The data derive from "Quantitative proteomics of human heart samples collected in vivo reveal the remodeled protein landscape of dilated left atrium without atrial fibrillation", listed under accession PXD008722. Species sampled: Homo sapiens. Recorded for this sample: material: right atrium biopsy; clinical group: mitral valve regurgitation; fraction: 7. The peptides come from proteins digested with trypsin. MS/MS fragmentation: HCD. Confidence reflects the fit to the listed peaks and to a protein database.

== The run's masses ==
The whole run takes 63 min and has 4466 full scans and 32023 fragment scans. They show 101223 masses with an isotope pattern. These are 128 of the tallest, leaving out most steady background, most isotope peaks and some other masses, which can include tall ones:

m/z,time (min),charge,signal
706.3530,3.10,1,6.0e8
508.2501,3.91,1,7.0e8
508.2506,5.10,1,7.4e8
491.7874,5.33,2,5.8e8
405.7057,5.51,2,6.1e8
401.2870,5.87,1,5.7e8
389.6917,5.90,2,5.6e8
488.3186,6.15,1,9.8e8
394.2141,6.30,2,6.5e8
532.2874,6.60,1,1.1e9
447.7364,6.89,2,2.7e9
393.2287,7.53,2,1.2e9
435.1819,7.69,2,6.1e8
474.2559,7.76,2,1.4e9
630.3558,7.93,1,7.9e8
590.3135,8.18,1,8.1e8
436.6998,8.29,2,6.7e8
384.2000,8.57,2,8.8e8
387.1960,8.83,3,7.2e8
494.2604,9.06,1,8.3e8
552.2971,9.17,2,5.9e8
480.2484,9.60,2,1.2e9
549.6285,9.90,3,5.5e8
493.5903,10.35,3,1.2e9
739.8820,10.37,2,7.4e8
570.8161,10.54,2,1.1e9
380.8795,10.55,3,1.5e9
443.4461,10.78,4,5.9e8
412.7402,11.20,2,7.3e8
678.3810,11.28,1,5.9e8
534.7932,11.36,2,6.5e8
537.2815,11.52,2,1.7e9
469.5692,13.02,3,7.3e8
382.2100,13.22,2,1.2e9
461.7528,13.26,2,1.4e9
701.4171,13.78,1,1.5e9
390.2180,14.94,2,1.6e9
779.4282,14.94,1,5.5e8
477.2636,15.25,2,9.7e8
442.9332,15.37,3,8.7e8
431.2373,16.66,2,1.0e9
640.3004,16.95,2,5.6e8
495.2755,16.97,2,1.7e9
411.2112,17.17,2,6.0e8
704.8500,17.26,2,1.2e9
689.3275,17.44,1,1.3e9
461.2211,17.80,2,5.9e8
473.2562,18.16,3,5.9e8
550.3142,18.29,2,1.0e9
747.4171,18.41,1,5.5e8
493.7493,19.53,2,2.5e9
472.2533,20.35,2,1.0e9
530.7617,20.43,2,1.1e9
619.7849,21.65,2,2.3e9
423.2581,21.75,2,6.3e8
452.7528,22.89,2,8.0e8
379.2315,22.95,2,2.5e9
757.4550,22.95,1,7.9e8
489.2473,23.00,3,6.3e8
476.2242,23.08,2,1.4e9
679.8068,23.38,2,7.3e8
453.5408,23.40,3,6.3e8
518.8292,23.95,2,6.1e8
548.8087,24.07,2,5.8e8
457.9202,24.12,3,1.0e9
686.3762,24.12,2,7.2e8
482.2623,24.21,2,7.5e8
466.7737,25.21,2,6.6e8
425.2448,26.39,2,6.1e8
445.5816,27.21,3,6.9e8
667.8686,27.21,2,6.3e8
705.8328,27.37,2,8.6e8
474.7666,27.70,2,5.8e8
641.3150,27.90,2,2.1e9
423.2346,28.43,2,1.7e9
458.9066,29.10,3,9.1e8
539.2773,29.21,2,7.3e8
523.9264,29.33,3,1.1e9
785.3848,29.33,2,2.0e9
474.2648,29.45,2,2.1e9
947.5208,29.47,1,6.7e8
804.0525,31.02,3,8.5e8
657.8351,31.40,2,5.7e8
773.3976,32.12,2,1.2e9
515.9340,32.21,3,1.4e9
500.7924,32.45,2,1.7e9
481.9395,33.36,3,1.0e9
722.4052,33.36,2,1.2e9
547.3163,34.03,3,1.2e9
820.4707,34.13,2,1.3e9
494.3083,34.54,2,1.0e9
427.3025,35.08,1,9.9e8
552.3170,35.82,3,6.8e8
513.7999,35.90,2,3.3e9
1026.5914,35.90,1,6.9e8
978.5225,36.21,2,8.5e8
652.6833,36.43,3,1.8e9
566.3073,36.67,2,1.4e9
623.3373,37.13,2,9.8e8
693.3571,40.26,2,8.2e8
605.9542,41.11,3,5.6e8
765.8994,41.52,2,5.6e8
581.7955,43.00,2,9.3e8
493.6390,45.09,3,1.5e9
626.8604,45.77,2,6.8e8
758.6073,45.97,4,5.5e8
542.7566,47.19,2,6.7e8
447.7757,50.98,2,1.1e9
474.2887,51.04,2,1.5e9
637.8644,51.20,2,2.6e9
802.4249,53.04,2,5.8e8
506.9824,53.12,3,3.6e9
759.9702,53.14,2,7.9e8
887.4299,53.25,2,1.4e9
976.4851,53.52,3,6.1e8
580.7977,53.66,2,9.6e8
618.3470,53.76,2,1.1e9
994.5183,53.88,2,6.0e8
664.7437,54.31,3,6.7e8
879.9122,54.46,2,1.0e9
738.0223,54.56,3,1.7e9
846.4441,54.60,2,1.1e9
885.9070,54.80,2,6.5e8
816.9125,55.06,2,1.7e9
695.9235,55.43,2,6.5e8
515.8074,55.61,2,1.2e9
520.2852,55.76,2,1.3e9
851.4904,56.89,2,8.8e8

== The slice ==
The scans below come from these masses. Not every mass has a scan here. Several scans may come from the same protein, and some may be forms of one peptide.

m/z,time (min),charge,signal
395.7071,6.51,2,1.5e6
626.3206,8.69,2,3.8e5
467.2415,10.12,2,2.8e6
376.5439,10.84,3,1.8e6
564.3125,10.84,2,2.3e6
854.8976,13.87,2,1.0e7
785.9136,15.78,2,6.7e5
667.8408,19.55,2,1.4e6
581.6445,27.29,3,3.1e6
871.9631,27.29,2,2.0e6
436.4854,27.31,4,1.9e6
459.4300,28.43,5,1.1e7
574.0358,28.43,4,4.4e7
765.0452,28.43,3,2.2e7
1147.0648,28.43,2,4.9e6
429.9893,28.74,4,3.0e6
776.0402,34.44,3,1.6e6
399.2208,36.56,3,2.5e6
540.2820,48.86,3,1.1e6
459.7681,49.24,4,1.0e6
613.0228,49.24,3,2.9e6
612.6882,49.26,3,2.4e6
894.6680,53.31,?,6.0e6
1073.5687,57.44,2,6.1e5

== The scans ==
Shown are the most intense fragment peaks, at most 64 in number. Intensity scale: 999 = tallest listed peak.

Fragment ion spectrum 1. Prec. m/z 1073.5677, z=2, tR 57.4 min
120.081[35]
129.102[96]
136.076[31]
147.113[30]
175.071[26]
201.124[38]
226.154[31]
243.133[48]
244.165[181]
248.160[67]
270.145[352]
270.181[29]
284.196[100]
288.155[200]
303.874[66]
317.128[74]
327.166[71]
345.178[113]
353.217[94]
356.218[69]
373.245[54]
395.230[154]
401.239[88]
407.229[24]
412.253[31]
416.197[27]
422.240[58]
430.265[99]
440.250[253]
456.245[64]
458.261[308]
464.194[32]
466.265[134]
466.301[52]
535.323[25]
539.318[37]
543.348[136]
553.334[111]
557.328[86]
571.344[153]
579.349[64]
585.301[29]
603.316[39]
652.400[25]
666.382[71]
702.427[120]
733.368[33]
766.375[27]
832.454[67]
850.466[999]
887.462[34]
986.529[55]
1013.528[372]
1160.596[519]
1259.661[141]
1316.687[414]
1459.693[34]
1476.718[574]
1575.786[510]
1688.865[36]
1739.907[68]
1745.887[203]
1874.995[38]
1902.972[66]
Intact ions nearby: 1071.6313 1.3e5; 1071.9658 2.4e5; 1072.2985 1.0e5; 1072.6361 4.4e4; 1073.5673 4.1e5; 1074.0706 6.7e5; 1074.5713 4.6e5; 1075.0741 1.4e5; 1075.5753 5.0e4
Fragment assignments: y(1) = 147.113 | y(2) = 248.160 | y(3) = 395.230 | y(4) = 466.265 | y(5) = 579.349 | y(6) = 666.382 | y(8) = 850.466 | y(9) = 1013.528 | y(10) = 1160.596 | y(11) = 1259.661 | y(12) = 1316.687 | y(13) = 1476.718 | y(14) = 1575.786 | y(15) = 1688.865 | y(16) = 1745.887 | b(2) = 175.071 | b(3) = 288.155 | b(4) = 401.239 | b(5) = 458.261 | b(6) = 571.344 | b(9) = 887.462 | b(10) = 986.529 | y(1)-H2O = 129.102 | y(8)-H2O = 832.454 | y(13)-NH3 = 1459.693 | b(3)-H2O = 270.145 | b(5)-H2O = 440.250 | b(6)-H2O = 553.334 | b(7)-H2O = 652.400 | a(4) = 373.245 | a(5) = 430.265 | a(6) = 543.348 | internal-SL = 201.124 | internal-GIV = 270.181 | internal-LIG = 284.196 | internal-VC[Carbamidomethyl]G = 317.128 | internal-VC[Carbamidomethyl]GV = 416.197 | internal-PSSLA = 456.245 | internal-C[Carbamidomethyl]GVF = 464.194 | internal-PSSLAF = 603.316 | immonium F = 120.081 | immonium Y = 136.076
Top hit: SSLIGIVC[Carbamidomethyl]GVFYPSSLAFTK
Confidence: secure, 99%
From: Complex I assembly factor TMEM126B, mitochondrial (TMEM126B, Q8IUX1)

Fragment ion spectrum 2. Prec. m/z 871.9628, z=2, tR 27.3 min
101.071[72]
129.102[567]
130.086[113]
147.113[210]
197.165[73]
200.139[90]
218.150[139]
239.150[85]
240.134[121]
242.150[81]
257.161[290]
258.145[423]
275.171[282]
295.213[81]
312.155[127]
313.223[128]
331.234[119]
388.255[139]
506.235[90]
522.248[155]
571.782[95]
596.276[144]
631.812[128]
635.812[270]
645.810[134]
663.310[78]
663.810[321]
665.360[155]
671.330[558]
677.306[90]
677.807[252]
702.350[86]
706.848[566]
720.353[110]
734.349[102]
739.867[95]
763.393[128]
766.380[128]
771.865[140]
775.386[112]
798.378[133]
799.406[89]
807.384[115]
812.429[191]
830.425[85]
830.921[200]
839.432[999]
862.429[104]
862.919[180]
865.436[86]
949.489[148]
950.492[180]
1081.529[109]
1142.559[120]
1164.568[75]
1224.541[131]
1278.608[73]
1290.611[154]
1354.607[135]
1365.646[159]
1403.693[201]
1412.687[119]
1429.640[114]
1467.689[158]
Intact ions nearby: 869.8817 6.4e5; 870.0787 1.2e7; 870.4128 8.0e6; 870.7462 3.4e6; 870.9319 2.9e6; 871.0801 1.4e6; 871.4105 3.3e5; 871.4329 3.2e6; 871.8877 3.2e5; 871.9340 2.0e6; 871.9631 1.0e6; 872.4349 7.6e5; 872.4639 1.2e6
Fragment assignments: y(1) = 147.113 | y(2) = 218.150 | y(3) = 331.234 | b(4) = 506.235 | b(9)²⁺ = 522.248 | b(10) = 1142.559 | b(10)²⁺ = 571.782 | b(11)²⁺ = 635.812 | b(12)²⁺ = 671.330 | b(13) = 1412.687 | b(13)²⁺ = 706.848 | b(14)²⁺ = 763.393 | y(1)-H2O = 129.102 | y(1)-NH3 = 130.086 | immonium Q = 101.071
Top hit: FRSDVHTEAVQAALAK
Confidence: secure, 99%
From: Disco-interacting protein 2 homolog A (DIP2A, Q14689)
Likely also present: KALSNMM[Oxidation]HFGGYIQK [z=2] - b(2) = 200.139 | y(2) = 275.171 | b(3) = 313.223 | y(3) = 388.255 | y(6) = 665.360 | y(7) = 812.429 | y(8) = 949.489

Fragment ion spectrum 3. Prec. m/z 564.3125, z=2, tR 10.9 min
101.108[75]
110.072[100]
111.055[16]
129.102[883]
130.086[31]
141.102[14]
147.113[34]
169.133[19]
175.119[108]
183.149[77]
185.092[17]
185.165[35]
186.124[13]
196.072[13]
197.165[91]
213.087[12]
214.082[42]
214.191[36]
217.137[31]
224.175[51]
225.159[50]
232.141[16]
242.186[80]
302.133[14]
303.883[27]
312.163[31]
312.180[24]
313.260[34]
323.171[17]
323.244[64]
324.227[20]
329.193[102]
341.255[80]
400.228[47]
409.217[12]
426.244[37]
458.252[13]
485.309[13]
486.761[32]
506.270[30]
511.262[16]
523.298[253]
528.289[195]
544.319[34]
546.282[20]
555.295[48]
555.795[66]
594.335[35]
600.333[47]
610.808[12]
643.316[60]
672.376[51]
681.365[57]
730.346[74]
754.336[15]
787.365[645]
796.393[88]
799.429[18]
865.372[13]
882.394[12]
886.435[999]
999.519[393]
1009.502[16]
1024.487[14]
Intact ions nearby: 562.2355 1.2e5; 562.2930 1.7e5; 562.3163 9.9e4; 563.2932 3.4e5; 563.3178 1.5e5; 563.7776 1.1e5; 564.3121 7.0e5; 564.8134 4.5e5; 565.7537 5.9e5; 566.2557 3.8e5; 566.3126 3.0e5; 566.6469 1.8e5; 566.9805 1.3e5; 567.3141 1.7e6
Fragment assignments: y(1) = 175.119 | y(2) = 232.141 | y(3) = 329.193 | y(4) = 400.228 | y(5) = 528.289 | y(6) = 643.316 | y(7) = 730.346 | y(8) = 787.365 | y(9) = 886.435 | y(10) = 999.519 | b(2) = 242.186 | b(3) = 341.255 | b(5) = 485.309 | b(6) = 600.333 | b(8) = 799.429 | y(3)-NH3 = 312.163 | y(5)-NH3 = 511.262 | b(2)-H2O = 224.175 | b(2)-NH3 = 225.159 | b(3)-H2O = 323.244 | b(3)-NH3 = 324.227 | a(1) = 101.108 | a(2) = 214.191 | a(3) = 313.260 | precursor-NH3²⁺ = 555.795
Top hit: KLVGSDQAPGR
Confidence: secure, 99%
From: Rab-like protein 6 (RABL6, Q3YEC7)

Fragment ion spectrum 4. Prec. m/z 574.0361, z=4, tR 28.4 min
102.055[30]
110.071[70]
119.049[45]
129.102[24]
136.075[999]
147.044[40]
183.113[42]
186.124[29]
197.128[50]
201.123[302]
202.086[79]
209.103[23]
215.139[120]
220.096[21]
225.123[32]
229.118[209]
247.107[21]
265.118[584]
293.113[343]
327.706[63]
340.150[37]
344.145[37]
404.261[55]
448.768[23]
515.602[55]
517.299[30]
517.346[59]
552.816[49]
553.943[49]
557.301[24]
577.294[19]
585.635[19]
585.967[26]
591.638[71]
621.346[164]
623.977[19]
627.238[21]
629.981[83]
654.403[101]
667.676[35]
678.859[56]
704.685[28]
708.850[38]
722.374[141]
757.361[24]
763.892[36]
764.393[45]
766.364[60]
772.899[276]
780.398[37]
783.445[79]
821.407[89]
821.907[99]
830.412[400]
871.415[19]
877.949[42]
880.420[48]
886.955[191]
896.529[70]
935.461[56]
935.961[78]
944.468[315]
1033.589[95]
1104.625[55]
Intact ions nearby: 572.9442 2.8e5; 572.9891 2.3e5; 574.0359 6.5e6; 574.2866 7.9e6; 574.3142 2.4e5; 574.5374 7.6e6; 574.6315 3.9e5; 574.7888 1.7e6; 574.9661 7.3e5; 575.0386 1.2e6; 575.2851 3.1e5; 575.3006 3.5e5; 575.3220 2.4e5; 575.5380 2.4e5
Fragment assignments: y(3) = 404.261 | y(4) = 517.346 | y(5) = 654.403 | y(5)²⁺ = 327.706 | y(6) = 783.445 | y(7) = 896.529 | y(7)²⁺ = 448.768 | y(8) = 1033.589 | y(8)²⁺ = 517.299 | y(9) = 1104.625 | y(9)²⁺ = 552.816 | y(10)²⁺ = 621.346 | y(11)²⁺ = 678.859 | y(12)²⁺ = 722.374 | y(13)²⁺ = 772.899 | y(13)³⁺ = 515.602 | y(14)²⁺ = 830.412 | y(14)³⁺ = 553.943 | y(15)²⁺ = 886.955 | y(15)³⁺ = 591.638 | y(16)²⁺ = 944.468 | y(16)³⁺ = 629.981 | y(17)³⁺ = 667.676 | b(2) = 293.113 | y(1)-H2O = 129.102 | y(13)-H2O²⁺ = 763.892 | y(13)-NH3²⁺ = 764.393 | y(14)-H2O²⁺ = 821.407 | y(14)-NH3²⁺ = 821.907 | y(15)-H2O²⁺ = 877.949 | y(16)-H2O²⁺ = 935.461 | y(16)-NH3²⁺ = 935.961 | a(2) = 265.118 | internal-IT-H2O = 197.128 | internal-ID-CO = 201.123 | internal-HA = 209.103 | internal-IT = 215.139 | internal-ID = 229.118 | internal-DLD = 344.145 | immonium E = 102.055 | immonium H = 110.071 | immonium Y = 136.075
Top hit: YEIDLDTSDHAHLEHITRK
Confidence: secure, 99%
From: ATP-dependent 6-phosphofructokinase, muscle type (PFKM, P08237)

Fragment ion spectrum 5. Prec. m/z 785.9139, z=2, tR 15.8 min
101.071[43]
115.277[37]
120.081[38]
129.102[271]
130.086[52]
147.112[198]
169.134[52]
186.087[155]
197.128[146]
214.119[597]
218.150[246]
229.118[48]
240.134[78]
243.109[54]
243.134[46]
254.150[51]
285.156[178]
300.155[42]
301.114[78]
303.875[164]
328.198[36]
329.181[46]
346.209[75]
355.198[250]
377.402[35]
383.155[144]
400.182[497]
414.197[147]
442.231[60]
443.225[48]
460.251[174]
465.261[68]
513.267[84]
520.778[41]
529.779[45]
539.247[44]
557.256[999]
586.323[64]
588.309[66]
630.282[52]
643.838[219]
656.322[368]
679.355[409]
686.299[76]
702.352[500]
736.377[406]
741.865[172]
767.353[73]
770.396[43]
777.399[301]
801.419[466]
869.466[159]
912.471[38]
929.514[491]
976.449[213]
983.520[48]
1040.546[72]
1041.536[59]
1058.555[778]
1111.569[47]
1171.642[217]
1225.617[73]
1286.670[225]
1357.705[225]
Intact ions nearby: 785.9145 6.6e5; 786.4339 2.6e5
Fragment assignments: y(1) = 147.112 | y(2) = 218.150 | y(3) = 346.209 | y(4) = 460.251 | y(5) = 588.309 | y(6) = 702.352 | y(7) = 801.419 | y(8) = 929.514 | y(8)²⁺ = 465.261 | y(9) = 1058.555 | y(9)²⁺ = 529.779 | y(10) = 1171.642 | y(10)²⁺ = 586.323 | y(11) = 1286.670 | y(11)²⁺ = 643.838 | y(12) = 1357.705 | y(12)²⁺ = 679.355 | y(13)²⁺ = 736.377 | b(2) = 214.119 | b(3) = 285.156 | b(4) = 400.182 | b(5) = 513.267 | b(7) = 770.396 | b(8) = 869.466 | b(9) = 983.520 | b(10) = 1111.569 | b(11) = 1225.617 | y(1)-H2O = 129.102 | y(1)-NH3 = 130.086 | y(3)-H2O = 328.198 | y(3)-NH3 = 329.181 | y(4)-NH3 = 443.225 | y(9)-H2O = 1040.546 | y(9)-NH3 = 1041.536 | y(9)-H2O²⁺ = 520.778 | b(4)-NH3 = 383.155 | precursor-NH3²⁺ = 777.399 | internal-NA = 186.087 | internal-DI = 229.118 | internal-NQ = 243.109 | internal-IE = 243.134 | internal-ADI = 300.155 | internal-NAD = 301.114 | internal-NADI = 414.197 | immonium Q = 101.071
Top hit: VNADIEKVNQNQAK
Confidence: secure, 99%
From: Sterol-4-alpha-carboxylate 3-dehydrogenase, decarboxylating (NSDHL, Q15738)

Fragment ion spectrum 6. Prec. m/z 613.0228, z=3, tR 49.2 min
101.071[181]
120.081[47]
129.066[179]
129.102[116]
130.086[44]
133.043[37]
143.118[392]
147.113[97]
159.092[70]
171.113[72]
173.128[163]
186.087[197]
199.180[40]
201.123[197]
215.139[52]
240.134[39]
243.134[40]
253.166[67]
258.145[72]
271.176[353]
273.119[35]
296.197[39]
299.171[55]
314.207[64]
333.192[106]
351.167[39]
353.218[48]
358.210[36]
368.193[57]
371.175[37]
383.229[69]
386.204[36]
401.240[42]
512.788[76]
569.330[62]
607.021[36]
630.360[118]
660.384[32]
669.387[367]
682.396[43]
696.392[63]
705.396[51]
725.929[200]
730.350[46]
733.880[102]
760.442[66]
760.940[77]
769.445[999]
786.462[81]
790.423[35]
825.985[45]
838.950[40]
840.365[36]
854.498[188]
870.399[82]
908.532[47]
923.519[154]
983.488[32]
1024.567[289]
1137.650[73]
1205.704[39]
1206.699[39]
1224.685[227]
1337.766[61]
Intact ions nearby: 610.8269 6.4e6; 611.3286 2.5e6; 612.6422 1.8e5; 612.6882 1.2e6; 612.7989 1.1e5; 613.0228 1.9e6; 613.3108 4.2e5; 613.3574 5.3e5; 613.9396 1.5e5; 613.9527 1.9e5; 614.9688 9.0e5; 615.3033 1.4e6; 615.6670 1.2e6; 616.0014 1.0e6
Fragment assignments: y(1) = 147.113 | y(2) = 333.192 | y(5) = 630.360 | y(6) = 786.462 | y(7) = 923.519 | y(8) = 1024.567 | y(8)²⁺ = 512.788 | y(9) = 1137.650 | y(9)²⁺ = 569.330 | y(10) = 1224.685 | y(11) = 1337.766 | y(11)²⁺ = 669.387 | y(12)²⁺ = 725.929 | y(13)²⁺ = 769.445 | y(14)²⁺ = 825.985 | y(15)²⁺ = 854.498 | b(2) = 129.066 | b(3) = 186.087 | b(4) = 299.171 | b(5) = 386.204 | b(12) = 1206.699 | y(1)-H2O = 129.102 | y(1)-NH3 = 130.086 | y(11)-H2O²⁺ = 660.384 | y(13)-H2O²⁺ = 760.442 | b(5)-H2O = 368.193 | a(2) = 101.071 | a(4) = 271.176 | a(5) = 358.210 | internal-GI-CO = 143.118 | internal-GI = 171.113 | internal-IS-CO = 173.128 | internal-IS = 201.123 | internal-IT = 215.139 | internal-GIS-H2O = 240.134 | internal-GIS = 258.145 | internal-ISL-H2O = 296.197 | internal-ISL = 314.207 | internal-SLLS = 401.240 | immonium W = 159.092 | y(13)-H2O²⁺ M+1 = 760.940
Top hit: GAGISLLSITHRPSLWK isolated at M+1
Confidence: secure, 99%
From: ATP-binding cassette sub-family D member 2 (ABCD2, Q9UBJ2)

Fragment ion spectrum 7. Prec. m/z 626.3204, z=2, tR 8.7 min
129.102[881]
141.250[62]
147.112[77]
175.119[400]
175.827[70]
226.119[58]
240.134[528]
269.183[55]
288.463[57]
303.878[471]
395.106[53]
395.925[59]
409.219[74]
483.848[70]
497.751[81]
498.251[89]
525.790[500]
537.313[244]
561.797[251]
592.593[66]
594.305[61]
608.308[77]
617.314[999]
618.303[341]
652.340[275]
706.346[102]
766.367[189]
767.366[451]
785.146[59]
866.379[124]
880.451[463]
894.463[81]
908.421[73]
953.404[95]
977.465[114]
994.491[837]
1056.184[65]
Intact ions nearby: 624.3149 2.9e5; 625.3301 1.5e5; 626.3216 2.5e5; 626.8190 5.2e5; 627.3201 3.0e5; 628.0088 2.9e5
Fragment assignments: y(1) = 175.119 | y(3) = 409.219 | y(4) = 537.313 | y(5) = 652.340 | y(6) = 767.366 | y(7) = 880.451 | y(8) = 994.491 | y(8)²⁺ = 497.751 | y(9)²⁺ = 561.797 | y(8)-NH3 = 977.465 | b(2)-H2O = 240.134 | precursor-H2O²⁺ = 617.314 | y(8)²⁺ M+1 = 498.251
Top hit: EKNLDDKAYR
Confidence: secure, 99%
From: NADH dehydrogenase (ubiquinone) complex I, assembly factor 6 (NDUFAF6, Q330K2)

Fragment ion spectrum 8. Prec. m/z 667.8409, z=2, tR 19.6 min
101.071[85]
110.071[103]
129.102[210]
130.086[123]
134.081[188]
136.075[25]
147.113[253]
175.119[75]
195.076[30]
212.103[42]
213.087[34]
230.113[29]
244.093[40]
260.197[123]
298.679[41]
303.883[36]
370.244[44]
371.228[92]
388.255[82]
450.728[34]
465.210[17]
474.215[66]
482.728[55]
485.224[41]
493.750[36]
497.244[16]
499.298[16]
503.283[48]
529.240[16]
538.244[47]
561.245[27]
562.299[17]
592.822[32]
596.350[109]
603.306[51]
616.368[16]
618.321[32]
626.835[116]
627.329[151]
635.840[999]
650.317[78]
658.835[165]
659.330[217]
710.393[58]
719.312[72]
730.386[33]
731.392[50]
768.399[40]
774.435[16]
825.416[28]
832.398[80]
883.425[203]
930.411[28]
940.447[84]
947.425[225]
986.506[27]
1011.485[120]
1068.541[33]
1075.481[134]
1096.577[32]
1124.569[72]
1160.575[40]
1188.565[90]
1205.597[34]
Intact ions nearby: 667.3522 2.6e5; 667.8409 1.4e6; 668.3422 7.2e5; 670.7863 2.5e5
Fragment assignments: y(1) = 147.113 | y(2) = 260.197 | y(3) = 388.255 | y(4) = 503.283 | y(5) = 616.368 | y(7) = 774.435 | b(4) = 561.245 | b(6) = 719.312 | b(7) = 832.398 | b(8) = 947.425 | b(8)²⁺ = 474.215 | b(9) = 1075.481 | b(9)²⁺ = 538.244 | b(10) = 1188.565 | y(1)-H2O = 129.102 | y(1)-NH3 = 130.086 | y(3)-H2O = 370.244 | y(3)-NH3 = 371.228 | b(4)-CH4SO = 497.244 | b(7)-CH4SO = 768.399 | b(8)-CH4SO = 883.425 | b(8)-H2O²⁺ = 465.210 | b(9)-CH4SO = 1011.485 | b(9)-H2O²⁺ = 529.240 | b(10)-CH4SO = 1124.569 | a(1) = 101.071 | a(10) = 1160.575 | precursor-CH4SO²⁺ = 635.840 | precursor-H2O²⁺ = 658.835 | precursor-NH3²⁺ = 659.330
Top hit: QRM[Oxidation]ESALDQLK
Confidence: secure, 98%
From: Transaldolase (TALDO1, P37837)

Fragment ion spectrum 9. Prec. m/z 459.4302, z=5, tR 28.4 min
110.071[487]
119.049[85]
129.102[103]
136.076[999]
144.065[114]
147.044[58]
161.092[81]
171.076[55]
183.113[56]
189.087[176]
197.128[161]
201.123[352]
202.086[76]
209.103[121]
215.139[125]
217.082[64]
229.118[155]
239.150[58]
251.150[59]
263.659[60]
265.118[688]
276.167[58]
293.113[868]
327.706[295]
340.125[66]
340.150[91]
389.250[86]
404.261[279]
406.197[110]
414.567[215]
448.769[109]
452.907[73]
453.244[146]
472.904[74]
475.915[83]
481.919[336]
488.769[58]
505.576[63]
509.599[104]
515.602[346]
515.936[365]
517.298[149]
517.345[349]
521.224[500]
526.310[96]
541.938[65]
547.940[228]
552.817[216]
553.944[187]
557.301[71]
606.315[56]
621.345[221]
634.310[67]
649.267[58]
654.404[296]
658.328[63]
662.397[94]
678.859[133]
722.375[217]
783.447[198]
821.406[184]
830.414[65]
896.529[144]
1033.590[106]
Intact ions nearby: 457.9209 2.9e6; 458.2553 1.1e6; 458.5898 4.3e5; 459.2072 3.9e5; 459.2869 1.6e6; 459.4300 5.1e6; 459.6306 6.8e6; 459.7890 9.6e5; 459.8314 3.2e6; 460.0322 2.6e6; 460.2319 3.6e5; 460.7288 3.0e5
Same neutral mass as scan 4, at another charge and at about the same time. Recurring here: that scan's y(8)²⁺, y(9)²⁺, y(10)²⁺, y(11)²⁺, y(12)²⁺, y(13)³⁺, y(14)²⁺ and y(14)³⁺.
Fragment assignments: y(3) = 404.261 | y(4) = 517.345 | y(5) = 654.404 | y(5)²⁺ = 327.706 | y(6) = 783.447 | y(7) = 896.529 | y(7)²⁺ = 448.769 | y(8) = 1033.590 | y(8)²⁺ = 517.298 | y(9)²⁺ = 552.817 | y(10)²⁺ = 621.345 | y(10)³⁺ = 414.567 | y(11)²⁺ = 678.859 | y(11)³⁺ = 452.907 | y(12)²⁺ = 722.375 | y(12)³⁺ = 481.919 | y(13)³⁺ = 515.602 | y(14)²⁺ = 830.414 | y(14)³⁺ = 553.944 | b(2) = 293.113 | b(3) = 406.197 | b(4) = 521.224 | b(5) = 634.310 | y(1)-H2O = 129.102 | y(14)-H2O²⁺ = 821.406 | a(2) = 265.118 | a(5) = 606.315 | internal-TS-CO = 161.092 | internal-TS-H2O = 171.076 | internal-TS = 189.087 | internal-IT-H2O = 197.128 | internal-ID-CO = 201.123 | internal-HA = 209.103 | internal-IT = 215.139 | internal-DT = 217.082 | internal-ID = 229.118 | internal-HL = 251.150 | internal-SDH = 340.125 | immonium H = 110.071 | immonium Y = 136.076 | y(13)³⁺ M+1 = 515.936
Top hit: YEIDLDTSDHAHLEHITRK
Confidence: secure, 99%
From: ATP-dependent 6-phosphofructokinase, muscle type (PFKM, P08237)

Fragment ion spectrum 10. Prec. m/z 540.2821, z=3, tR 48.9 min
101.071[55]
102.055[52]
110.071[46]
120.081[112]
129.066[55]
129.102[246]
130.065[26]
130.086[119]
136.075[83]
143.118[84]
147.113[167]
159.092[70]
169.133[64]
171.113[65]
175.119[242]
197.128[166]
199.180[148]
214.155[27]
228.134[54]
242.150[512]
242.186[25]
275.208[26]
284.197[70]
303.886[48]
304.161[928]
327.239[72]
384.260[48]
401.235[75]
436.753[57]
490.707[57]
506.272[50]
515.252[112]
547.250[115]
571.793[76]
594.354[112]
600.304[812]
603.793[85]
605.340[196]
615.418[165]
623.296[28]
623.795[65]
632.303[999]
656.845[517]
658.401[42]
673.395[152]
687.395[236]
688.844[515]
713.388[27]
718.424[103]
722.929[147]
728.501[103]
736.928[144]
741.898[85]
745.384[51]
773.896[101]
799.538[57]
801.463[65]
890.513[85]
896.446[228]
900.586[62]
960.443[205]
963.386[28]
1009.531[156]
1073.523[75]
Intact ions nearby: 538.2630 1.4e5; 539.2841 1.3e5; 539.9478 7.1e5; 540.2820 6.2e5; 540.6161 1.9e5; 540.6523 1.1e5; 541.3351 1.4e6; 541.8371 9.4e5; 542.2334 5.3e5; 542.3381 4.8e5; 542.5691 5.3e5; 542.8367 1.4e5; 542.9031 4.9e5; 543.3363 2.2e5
Fragment assignments: nothing assigned
Top hit: none found

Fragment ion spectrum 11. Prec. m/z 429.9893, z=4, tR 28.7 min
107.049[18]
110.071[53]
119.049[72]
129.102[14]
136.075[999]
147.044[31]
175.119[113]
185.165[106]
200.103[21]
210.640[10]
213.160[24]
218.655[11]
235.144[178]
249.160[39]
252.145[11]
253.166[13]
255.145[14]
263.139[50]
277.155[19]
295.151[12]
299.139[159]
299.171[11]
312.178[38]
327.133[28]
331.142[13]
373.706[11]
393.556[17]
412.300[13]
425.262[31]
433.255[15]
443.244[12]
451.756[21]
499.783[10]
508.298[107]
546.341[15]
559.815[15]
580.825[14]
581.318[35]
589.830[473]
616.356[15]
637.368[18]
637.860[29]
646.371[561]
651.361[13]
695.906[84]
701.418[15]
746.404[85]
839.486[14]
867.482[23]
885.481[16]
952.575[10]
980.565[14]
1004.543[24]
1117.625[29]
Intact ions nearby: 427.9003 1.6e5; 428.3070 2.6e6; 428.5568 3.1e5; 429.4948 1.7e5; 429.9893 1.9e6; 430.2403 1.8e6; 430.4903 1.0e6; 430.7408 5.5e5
Fragment assignments: y(1) = 175.119 | y(2) = 312.178 | y(3) = 425.262 | y(6) = 746.404 | y(6)²⁺ = 373.706 | y(7)²⁺ = 451.756 | y(8)²⁺ = 508.298 | y(9)²⁺ = 589.830 | y(9)³⁺ = 393.556 | y(10)²⁺ = 646.371 | y(11)²⁺ = 695.906 | b(2) = 327.133 | y(2)-NH3 = 295.151 | y(7)-NH3 = 885.481 | y(7)-NH3²⁺ = 443.244 | y(8)-NH3²⁺ = 499.783 | y(9)-H2O²⁺ = 580.825 | y(9)-NH3²⁺ = 581.318 | y(10)-H2O²⁺ = 637.368 | y(10)-NH3²⁺ = 637.860 | a(2) = 299.139 | internal-VL-CO = 185.165 | internal-VL = 213.160 | internal-YV-CO = 235.144 | internal-LY-CO = 249.160 | internal-YV = 263.139 | internal-LY = 277.155 | internal-YIR = 433.255 | internal-LYIR = 546.341 | immonium H = 110.071 | immonium Y = 136.075
Top hit: YYVLYIRPSHIHR
Confidence: secure, 99%
From: Arpin (ARPIN, Q7Z6K5)

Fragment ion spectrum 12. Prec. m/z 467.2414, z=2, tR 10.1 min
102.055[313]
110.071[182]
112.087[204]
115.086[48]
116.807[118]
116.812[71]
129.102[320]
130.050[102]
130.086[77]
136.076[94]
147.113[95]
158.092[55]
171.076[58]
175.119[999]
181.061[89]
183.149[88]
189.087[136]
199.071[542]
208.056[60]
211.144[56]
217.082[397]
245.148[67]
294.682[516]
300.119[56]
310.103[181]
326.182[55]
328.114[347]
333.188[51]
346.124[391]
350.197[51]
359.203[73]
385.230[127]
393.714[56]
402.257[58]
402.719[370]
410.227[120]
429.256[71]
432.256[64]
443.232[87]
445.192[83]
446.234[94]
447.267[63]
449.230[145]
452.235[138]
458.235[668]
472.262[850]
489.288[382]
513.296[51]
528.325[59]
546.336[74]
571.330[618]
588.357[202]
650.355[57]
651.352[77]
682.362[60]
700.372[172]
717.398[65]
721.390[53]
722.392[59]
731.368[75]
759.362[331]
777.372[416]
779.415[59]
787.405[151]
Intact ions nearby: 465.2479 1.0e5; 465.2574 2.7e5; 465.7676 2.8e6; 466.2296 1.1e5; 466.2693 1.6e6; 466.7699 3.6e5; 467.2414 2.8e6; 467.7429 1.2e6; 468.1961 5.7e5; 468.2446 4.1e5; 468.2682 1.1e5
Fragment assignments: y(1) = 175.119 | y(3) = 402.257 | y(4) = 489.288 | y(4)²⁺ = 245.148 | y(5) = 588.357 | y(5)²⁺ = 294.682 | y(6) = 717.398 | y(6)²⁺ = 359.203 | y(7)²⁺ = 402.719 | b(1) = 130.050 | b(2) = 217.082 | b(3) = 346.124 | b(4) = 445.192 | b(7) = 759.362 | y(1)-NH3 = 158.092 | y(3)-NH3 = 385.230 | y(4)-NH3 = 472.262 | y(5)-NH3 = 571.330 | y(6)-NH3 = 700.372 | y(6)-H2O²⁺ = 350.197 | y(7)-NH3 = 787.405 | y(7)-H2O²⁺ = 393.714 | b(2)-H2O = 199.071 | b(3)-H2O = 328.114 | a(1) = 102.055 | a(2) = 189.087 | a(7) = 731.368 | precursor-H2O²⁺ = 458.235 | immonium R-NH3 = 112.087
Top hit: [Acetyl]-SSEVSARR
Confidence: secure, 99%
From: Zinc finger FYVE domain-containing protein 21 (ZFYVE21, Q9BQ24)

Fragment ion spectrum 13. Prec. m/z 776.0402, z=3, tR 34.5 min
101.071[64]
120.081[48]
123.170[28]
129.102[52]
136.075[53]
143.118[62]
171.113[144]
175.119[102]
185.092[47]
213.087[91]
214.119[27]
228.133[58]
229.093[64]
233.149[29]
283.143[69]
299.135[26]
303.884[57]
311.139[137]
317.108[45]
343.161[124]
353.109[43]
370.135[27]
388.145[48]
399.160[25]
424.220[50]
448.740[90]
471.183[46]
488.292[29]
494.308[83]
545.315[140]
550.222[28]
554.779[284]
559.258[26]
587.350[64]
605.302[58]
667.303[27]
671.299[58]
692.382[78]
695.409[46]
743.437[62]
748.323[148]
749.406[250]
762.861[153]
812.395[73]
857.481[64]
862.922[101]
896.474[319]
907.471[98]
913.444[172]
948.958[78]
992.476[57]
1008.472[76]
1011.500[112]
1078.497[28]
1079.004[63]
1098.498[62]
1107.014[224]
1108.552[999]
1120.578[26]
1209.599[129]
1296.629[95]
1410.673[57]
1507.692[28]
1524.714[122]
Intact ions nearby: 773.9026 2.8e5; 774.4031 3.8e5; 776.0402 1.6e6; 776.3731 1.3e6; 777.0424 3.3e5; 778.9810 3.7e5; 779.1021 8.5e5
Fragment assignments: nothing assigned
Top hit: no reliable match

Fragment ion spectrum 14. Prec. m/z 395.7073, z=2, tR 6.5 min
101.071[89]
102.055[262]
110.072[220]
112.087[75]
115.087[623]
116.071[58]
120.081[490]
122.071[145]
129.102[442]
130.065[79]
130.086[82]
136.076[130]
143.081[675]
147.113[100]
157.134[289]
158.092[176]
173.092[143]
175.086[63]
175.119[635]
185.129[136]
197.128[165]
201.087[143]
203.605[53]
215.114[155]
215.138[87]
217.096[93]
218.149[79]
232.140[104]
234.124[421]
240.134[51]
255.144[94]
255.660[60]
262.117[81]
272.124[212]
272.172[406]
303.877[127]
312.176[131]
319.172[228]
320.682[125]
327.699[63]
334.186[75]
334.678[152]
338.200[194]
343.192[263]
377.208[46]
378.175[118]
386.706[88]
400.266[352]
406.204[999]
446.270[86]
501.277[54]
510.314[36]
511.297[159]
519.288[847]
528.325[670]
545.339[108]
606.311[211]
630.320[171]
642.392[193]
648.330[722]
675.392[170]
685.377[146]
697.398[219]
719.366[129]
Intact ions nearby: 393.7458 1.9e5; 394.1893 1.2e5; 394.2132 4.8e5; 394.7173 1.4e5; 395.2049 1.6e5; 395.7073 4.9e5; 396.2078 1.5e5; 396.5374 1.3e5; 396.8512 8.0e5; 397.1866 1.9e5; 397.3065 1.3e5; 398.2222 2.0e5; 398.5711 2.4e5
Fragment assignments: y(1) = 175.119 | y(2) = 232.140 | y(3) = 319.172 | y(4) = 406.204 | y(4)²⁺ = 203.605 | y(5) = 519.288 | y(6) = 648.330 | y(7) = 719.366 | b(2) = 143.081 | b(3) = 272.124 | y(1)-NH3 = 158.092 | y(2)-NH3 = 215.114 | y(5)-H2O = 501.277 | y(6)-H2O = 630.320 | a(2) = 115.087 | internal-AE-CO = 173.092 | internal-AE = 201.087 | immonium E = 102.055 | immonium R-NH3 = 112.087
Top hit: AAELSSGR
Confidence: secure, 99%
From: S phase cyclin A-associated protein in the endoplasmic reticulum (SCAPER, Q9BY12)

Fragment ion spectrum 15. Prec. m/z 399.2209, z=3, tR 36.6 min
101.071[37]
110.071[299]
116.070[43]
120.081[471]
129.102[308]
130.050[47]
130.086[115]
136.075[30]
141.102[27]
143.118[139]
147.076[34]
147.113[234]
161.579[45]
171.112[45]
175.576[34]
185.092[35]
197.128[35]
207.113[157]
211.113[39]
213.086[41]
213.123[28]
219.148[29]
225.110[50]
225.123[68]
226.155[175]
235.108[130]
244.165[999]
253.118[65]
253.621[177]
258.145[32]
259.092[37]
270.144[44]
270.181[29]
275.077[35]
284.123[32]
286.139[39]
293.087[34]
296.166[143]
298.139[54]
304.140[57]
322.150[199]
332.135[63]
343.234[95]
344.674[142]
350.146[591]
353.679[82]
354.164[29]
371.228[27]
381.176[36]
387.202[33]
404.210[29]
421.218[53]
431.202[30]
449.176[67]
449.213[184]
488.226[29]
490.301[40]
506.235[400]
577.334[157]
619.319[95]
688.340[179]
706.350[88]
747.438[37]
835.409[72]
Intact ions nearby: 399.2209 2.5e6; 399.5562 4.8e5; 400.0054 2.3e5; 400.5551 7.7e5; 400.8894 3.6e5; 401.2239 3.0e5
Fragment assignments: nothing assigned
Top hit: no confident match

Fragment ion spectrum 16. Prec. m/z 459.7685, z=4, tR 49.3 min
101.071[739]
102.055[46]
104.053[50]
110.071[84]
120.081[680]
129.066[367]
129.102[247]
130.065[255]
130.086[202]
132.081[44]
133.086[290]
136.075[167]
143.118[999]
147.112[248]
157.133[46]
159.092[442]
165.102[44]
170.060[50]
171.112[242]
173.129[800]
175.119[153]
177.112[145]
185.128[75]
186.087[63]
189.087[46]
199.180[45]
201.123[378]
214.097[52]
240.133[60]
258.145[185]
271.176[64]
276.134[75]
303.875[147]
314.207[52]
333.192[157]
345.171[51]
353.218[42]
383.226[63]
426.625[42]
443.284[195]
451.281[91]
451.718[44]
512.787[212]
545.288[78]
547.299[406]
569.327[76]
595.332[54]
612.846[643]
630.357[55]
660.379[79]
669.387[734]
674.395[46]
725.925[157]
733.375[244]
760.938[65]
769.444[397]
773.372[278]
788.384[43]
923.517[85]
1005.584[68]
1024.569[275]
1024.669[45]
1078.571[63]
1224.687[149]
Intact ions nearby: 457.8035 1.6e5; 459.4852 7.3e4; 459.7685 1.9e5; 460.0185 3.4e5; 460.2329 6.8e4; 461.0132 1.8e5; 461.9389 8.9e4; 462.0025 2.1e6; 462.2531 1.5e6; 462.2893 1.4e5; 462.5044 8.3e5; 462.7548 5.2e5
Fragment assignments: y(1) = 147.112 | y(2) = 333.192 | y(5) = 630.357 | y(7) = 923.517 | y(8) = 1024.569 | y(8)²⁺ = 512.787 | y(9)²⁺ = 569.327 | y(10) = 1224.687 | y(10)²⁺ = 612.846 | y(11)²⁺ = 669.387 | y(12)²⁺ = 725.925 | y(13)²⁺ = 769.444 | b(2) = 129.066 | b(3) = 186.087 | y(1)-H2O = 129.102 | y(1)-NH3 = 130.086 | y(11)-H2O²⁺ = 660.379 | y(13)-NH3²⁺ = 760.938 | b(12)-NH3²⁺ = 595.332 | a(2) = 101.071 | internal-GI-CO = 143.118 | internal-GI = 171.112 | internal-IS-CO = 173.129 | internal-IS = 201.123 | internal-GIS-H2O = 240.133 | internal-GIS = 258.145 | internal-ISL = 314.207 | immonium H = 110.071 | immonium W = 159.092
Top hit: GAGISLLSITHRPSLWK
Confidence: secure, 99%
From: ATP-binding cassette sub-family D member 2 (ABCD2, Q9UBJ2)

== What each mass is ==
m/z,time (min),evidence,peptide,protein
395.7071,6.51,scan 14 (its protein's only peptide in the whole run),AAELSSGR,SCAPER (rests on one peptide)
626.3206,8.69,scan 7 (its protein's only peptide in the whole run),EKNLDDKAYR,NDUFAF6 (rests on one peptide)
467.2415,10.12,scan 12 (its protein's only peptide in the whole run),[Acetyl]-SSEVSARR,ZFYVE21 (rests on one peptide)
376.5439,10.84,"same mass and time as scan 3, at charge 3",KLVGSDQAPGR,RABL6
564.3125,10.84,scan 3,KLVGSDQAPGR,RABL6
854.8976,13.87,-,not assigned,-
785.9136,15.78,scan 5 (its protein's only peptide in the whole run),VNADIEKVNQNQAK,NSDHL (rests on one peptide)
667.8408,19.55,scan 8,QRM[Oxidation]ESALDQLK,TALDO1
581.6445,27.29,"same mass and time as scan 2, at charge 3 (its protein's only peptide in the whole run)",FRSDVHTEAVQAALAK,DIP2A (rests on one peptide)
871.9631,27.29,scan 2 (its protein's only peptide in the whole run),FRSDVHTEAVQAALAK,DIP2A (rests on one peptide)
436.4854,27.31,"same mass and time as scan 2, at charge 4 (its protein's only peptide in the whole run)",FRSDVHTEAVQAALAK,DIP2A (rests on one peptide)
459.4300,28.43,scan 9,YEIDLDTSDHAHLEHITRK,PFKM
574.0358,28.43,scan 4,YEIDLDTSDHAHLEHITRK,PFKM
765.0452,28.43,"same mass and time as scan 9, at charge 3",YEIDLDTSDHAHLEHITRK,PFKM
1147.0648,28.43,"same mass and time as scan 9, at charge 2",YEIDLDTSDHAHLEHITRK,PFKM
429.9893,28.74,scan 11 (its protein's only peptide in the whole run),YYVLYIRPSHIHR,ARPIN (rests on one peptide)
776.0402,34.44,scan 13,not assigned,-
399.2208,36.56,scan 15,not assigned,-
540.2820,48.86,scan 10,not assigned,-
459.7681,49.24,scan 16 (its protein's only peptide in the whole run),GAGISLLSITHRPSLWK,ABCD2 (rests on one peptide)
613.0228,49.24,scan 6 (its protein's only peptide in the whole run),GAGISLLSITHRPSLWK isolated at M+1,ABCD2 (rests on one peptide)
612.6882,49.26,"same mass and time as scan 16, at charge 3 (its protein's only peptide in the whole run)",GAGISLLSITHRPSLWK,ABCD2 (rests on one peptide)
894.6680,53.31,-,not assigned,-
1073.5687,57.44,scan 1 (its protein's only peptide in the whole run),SSLIGIVC[Carbamidomethyl]GVFYPSSLAFTK,TMEM126B (rests on one peptide)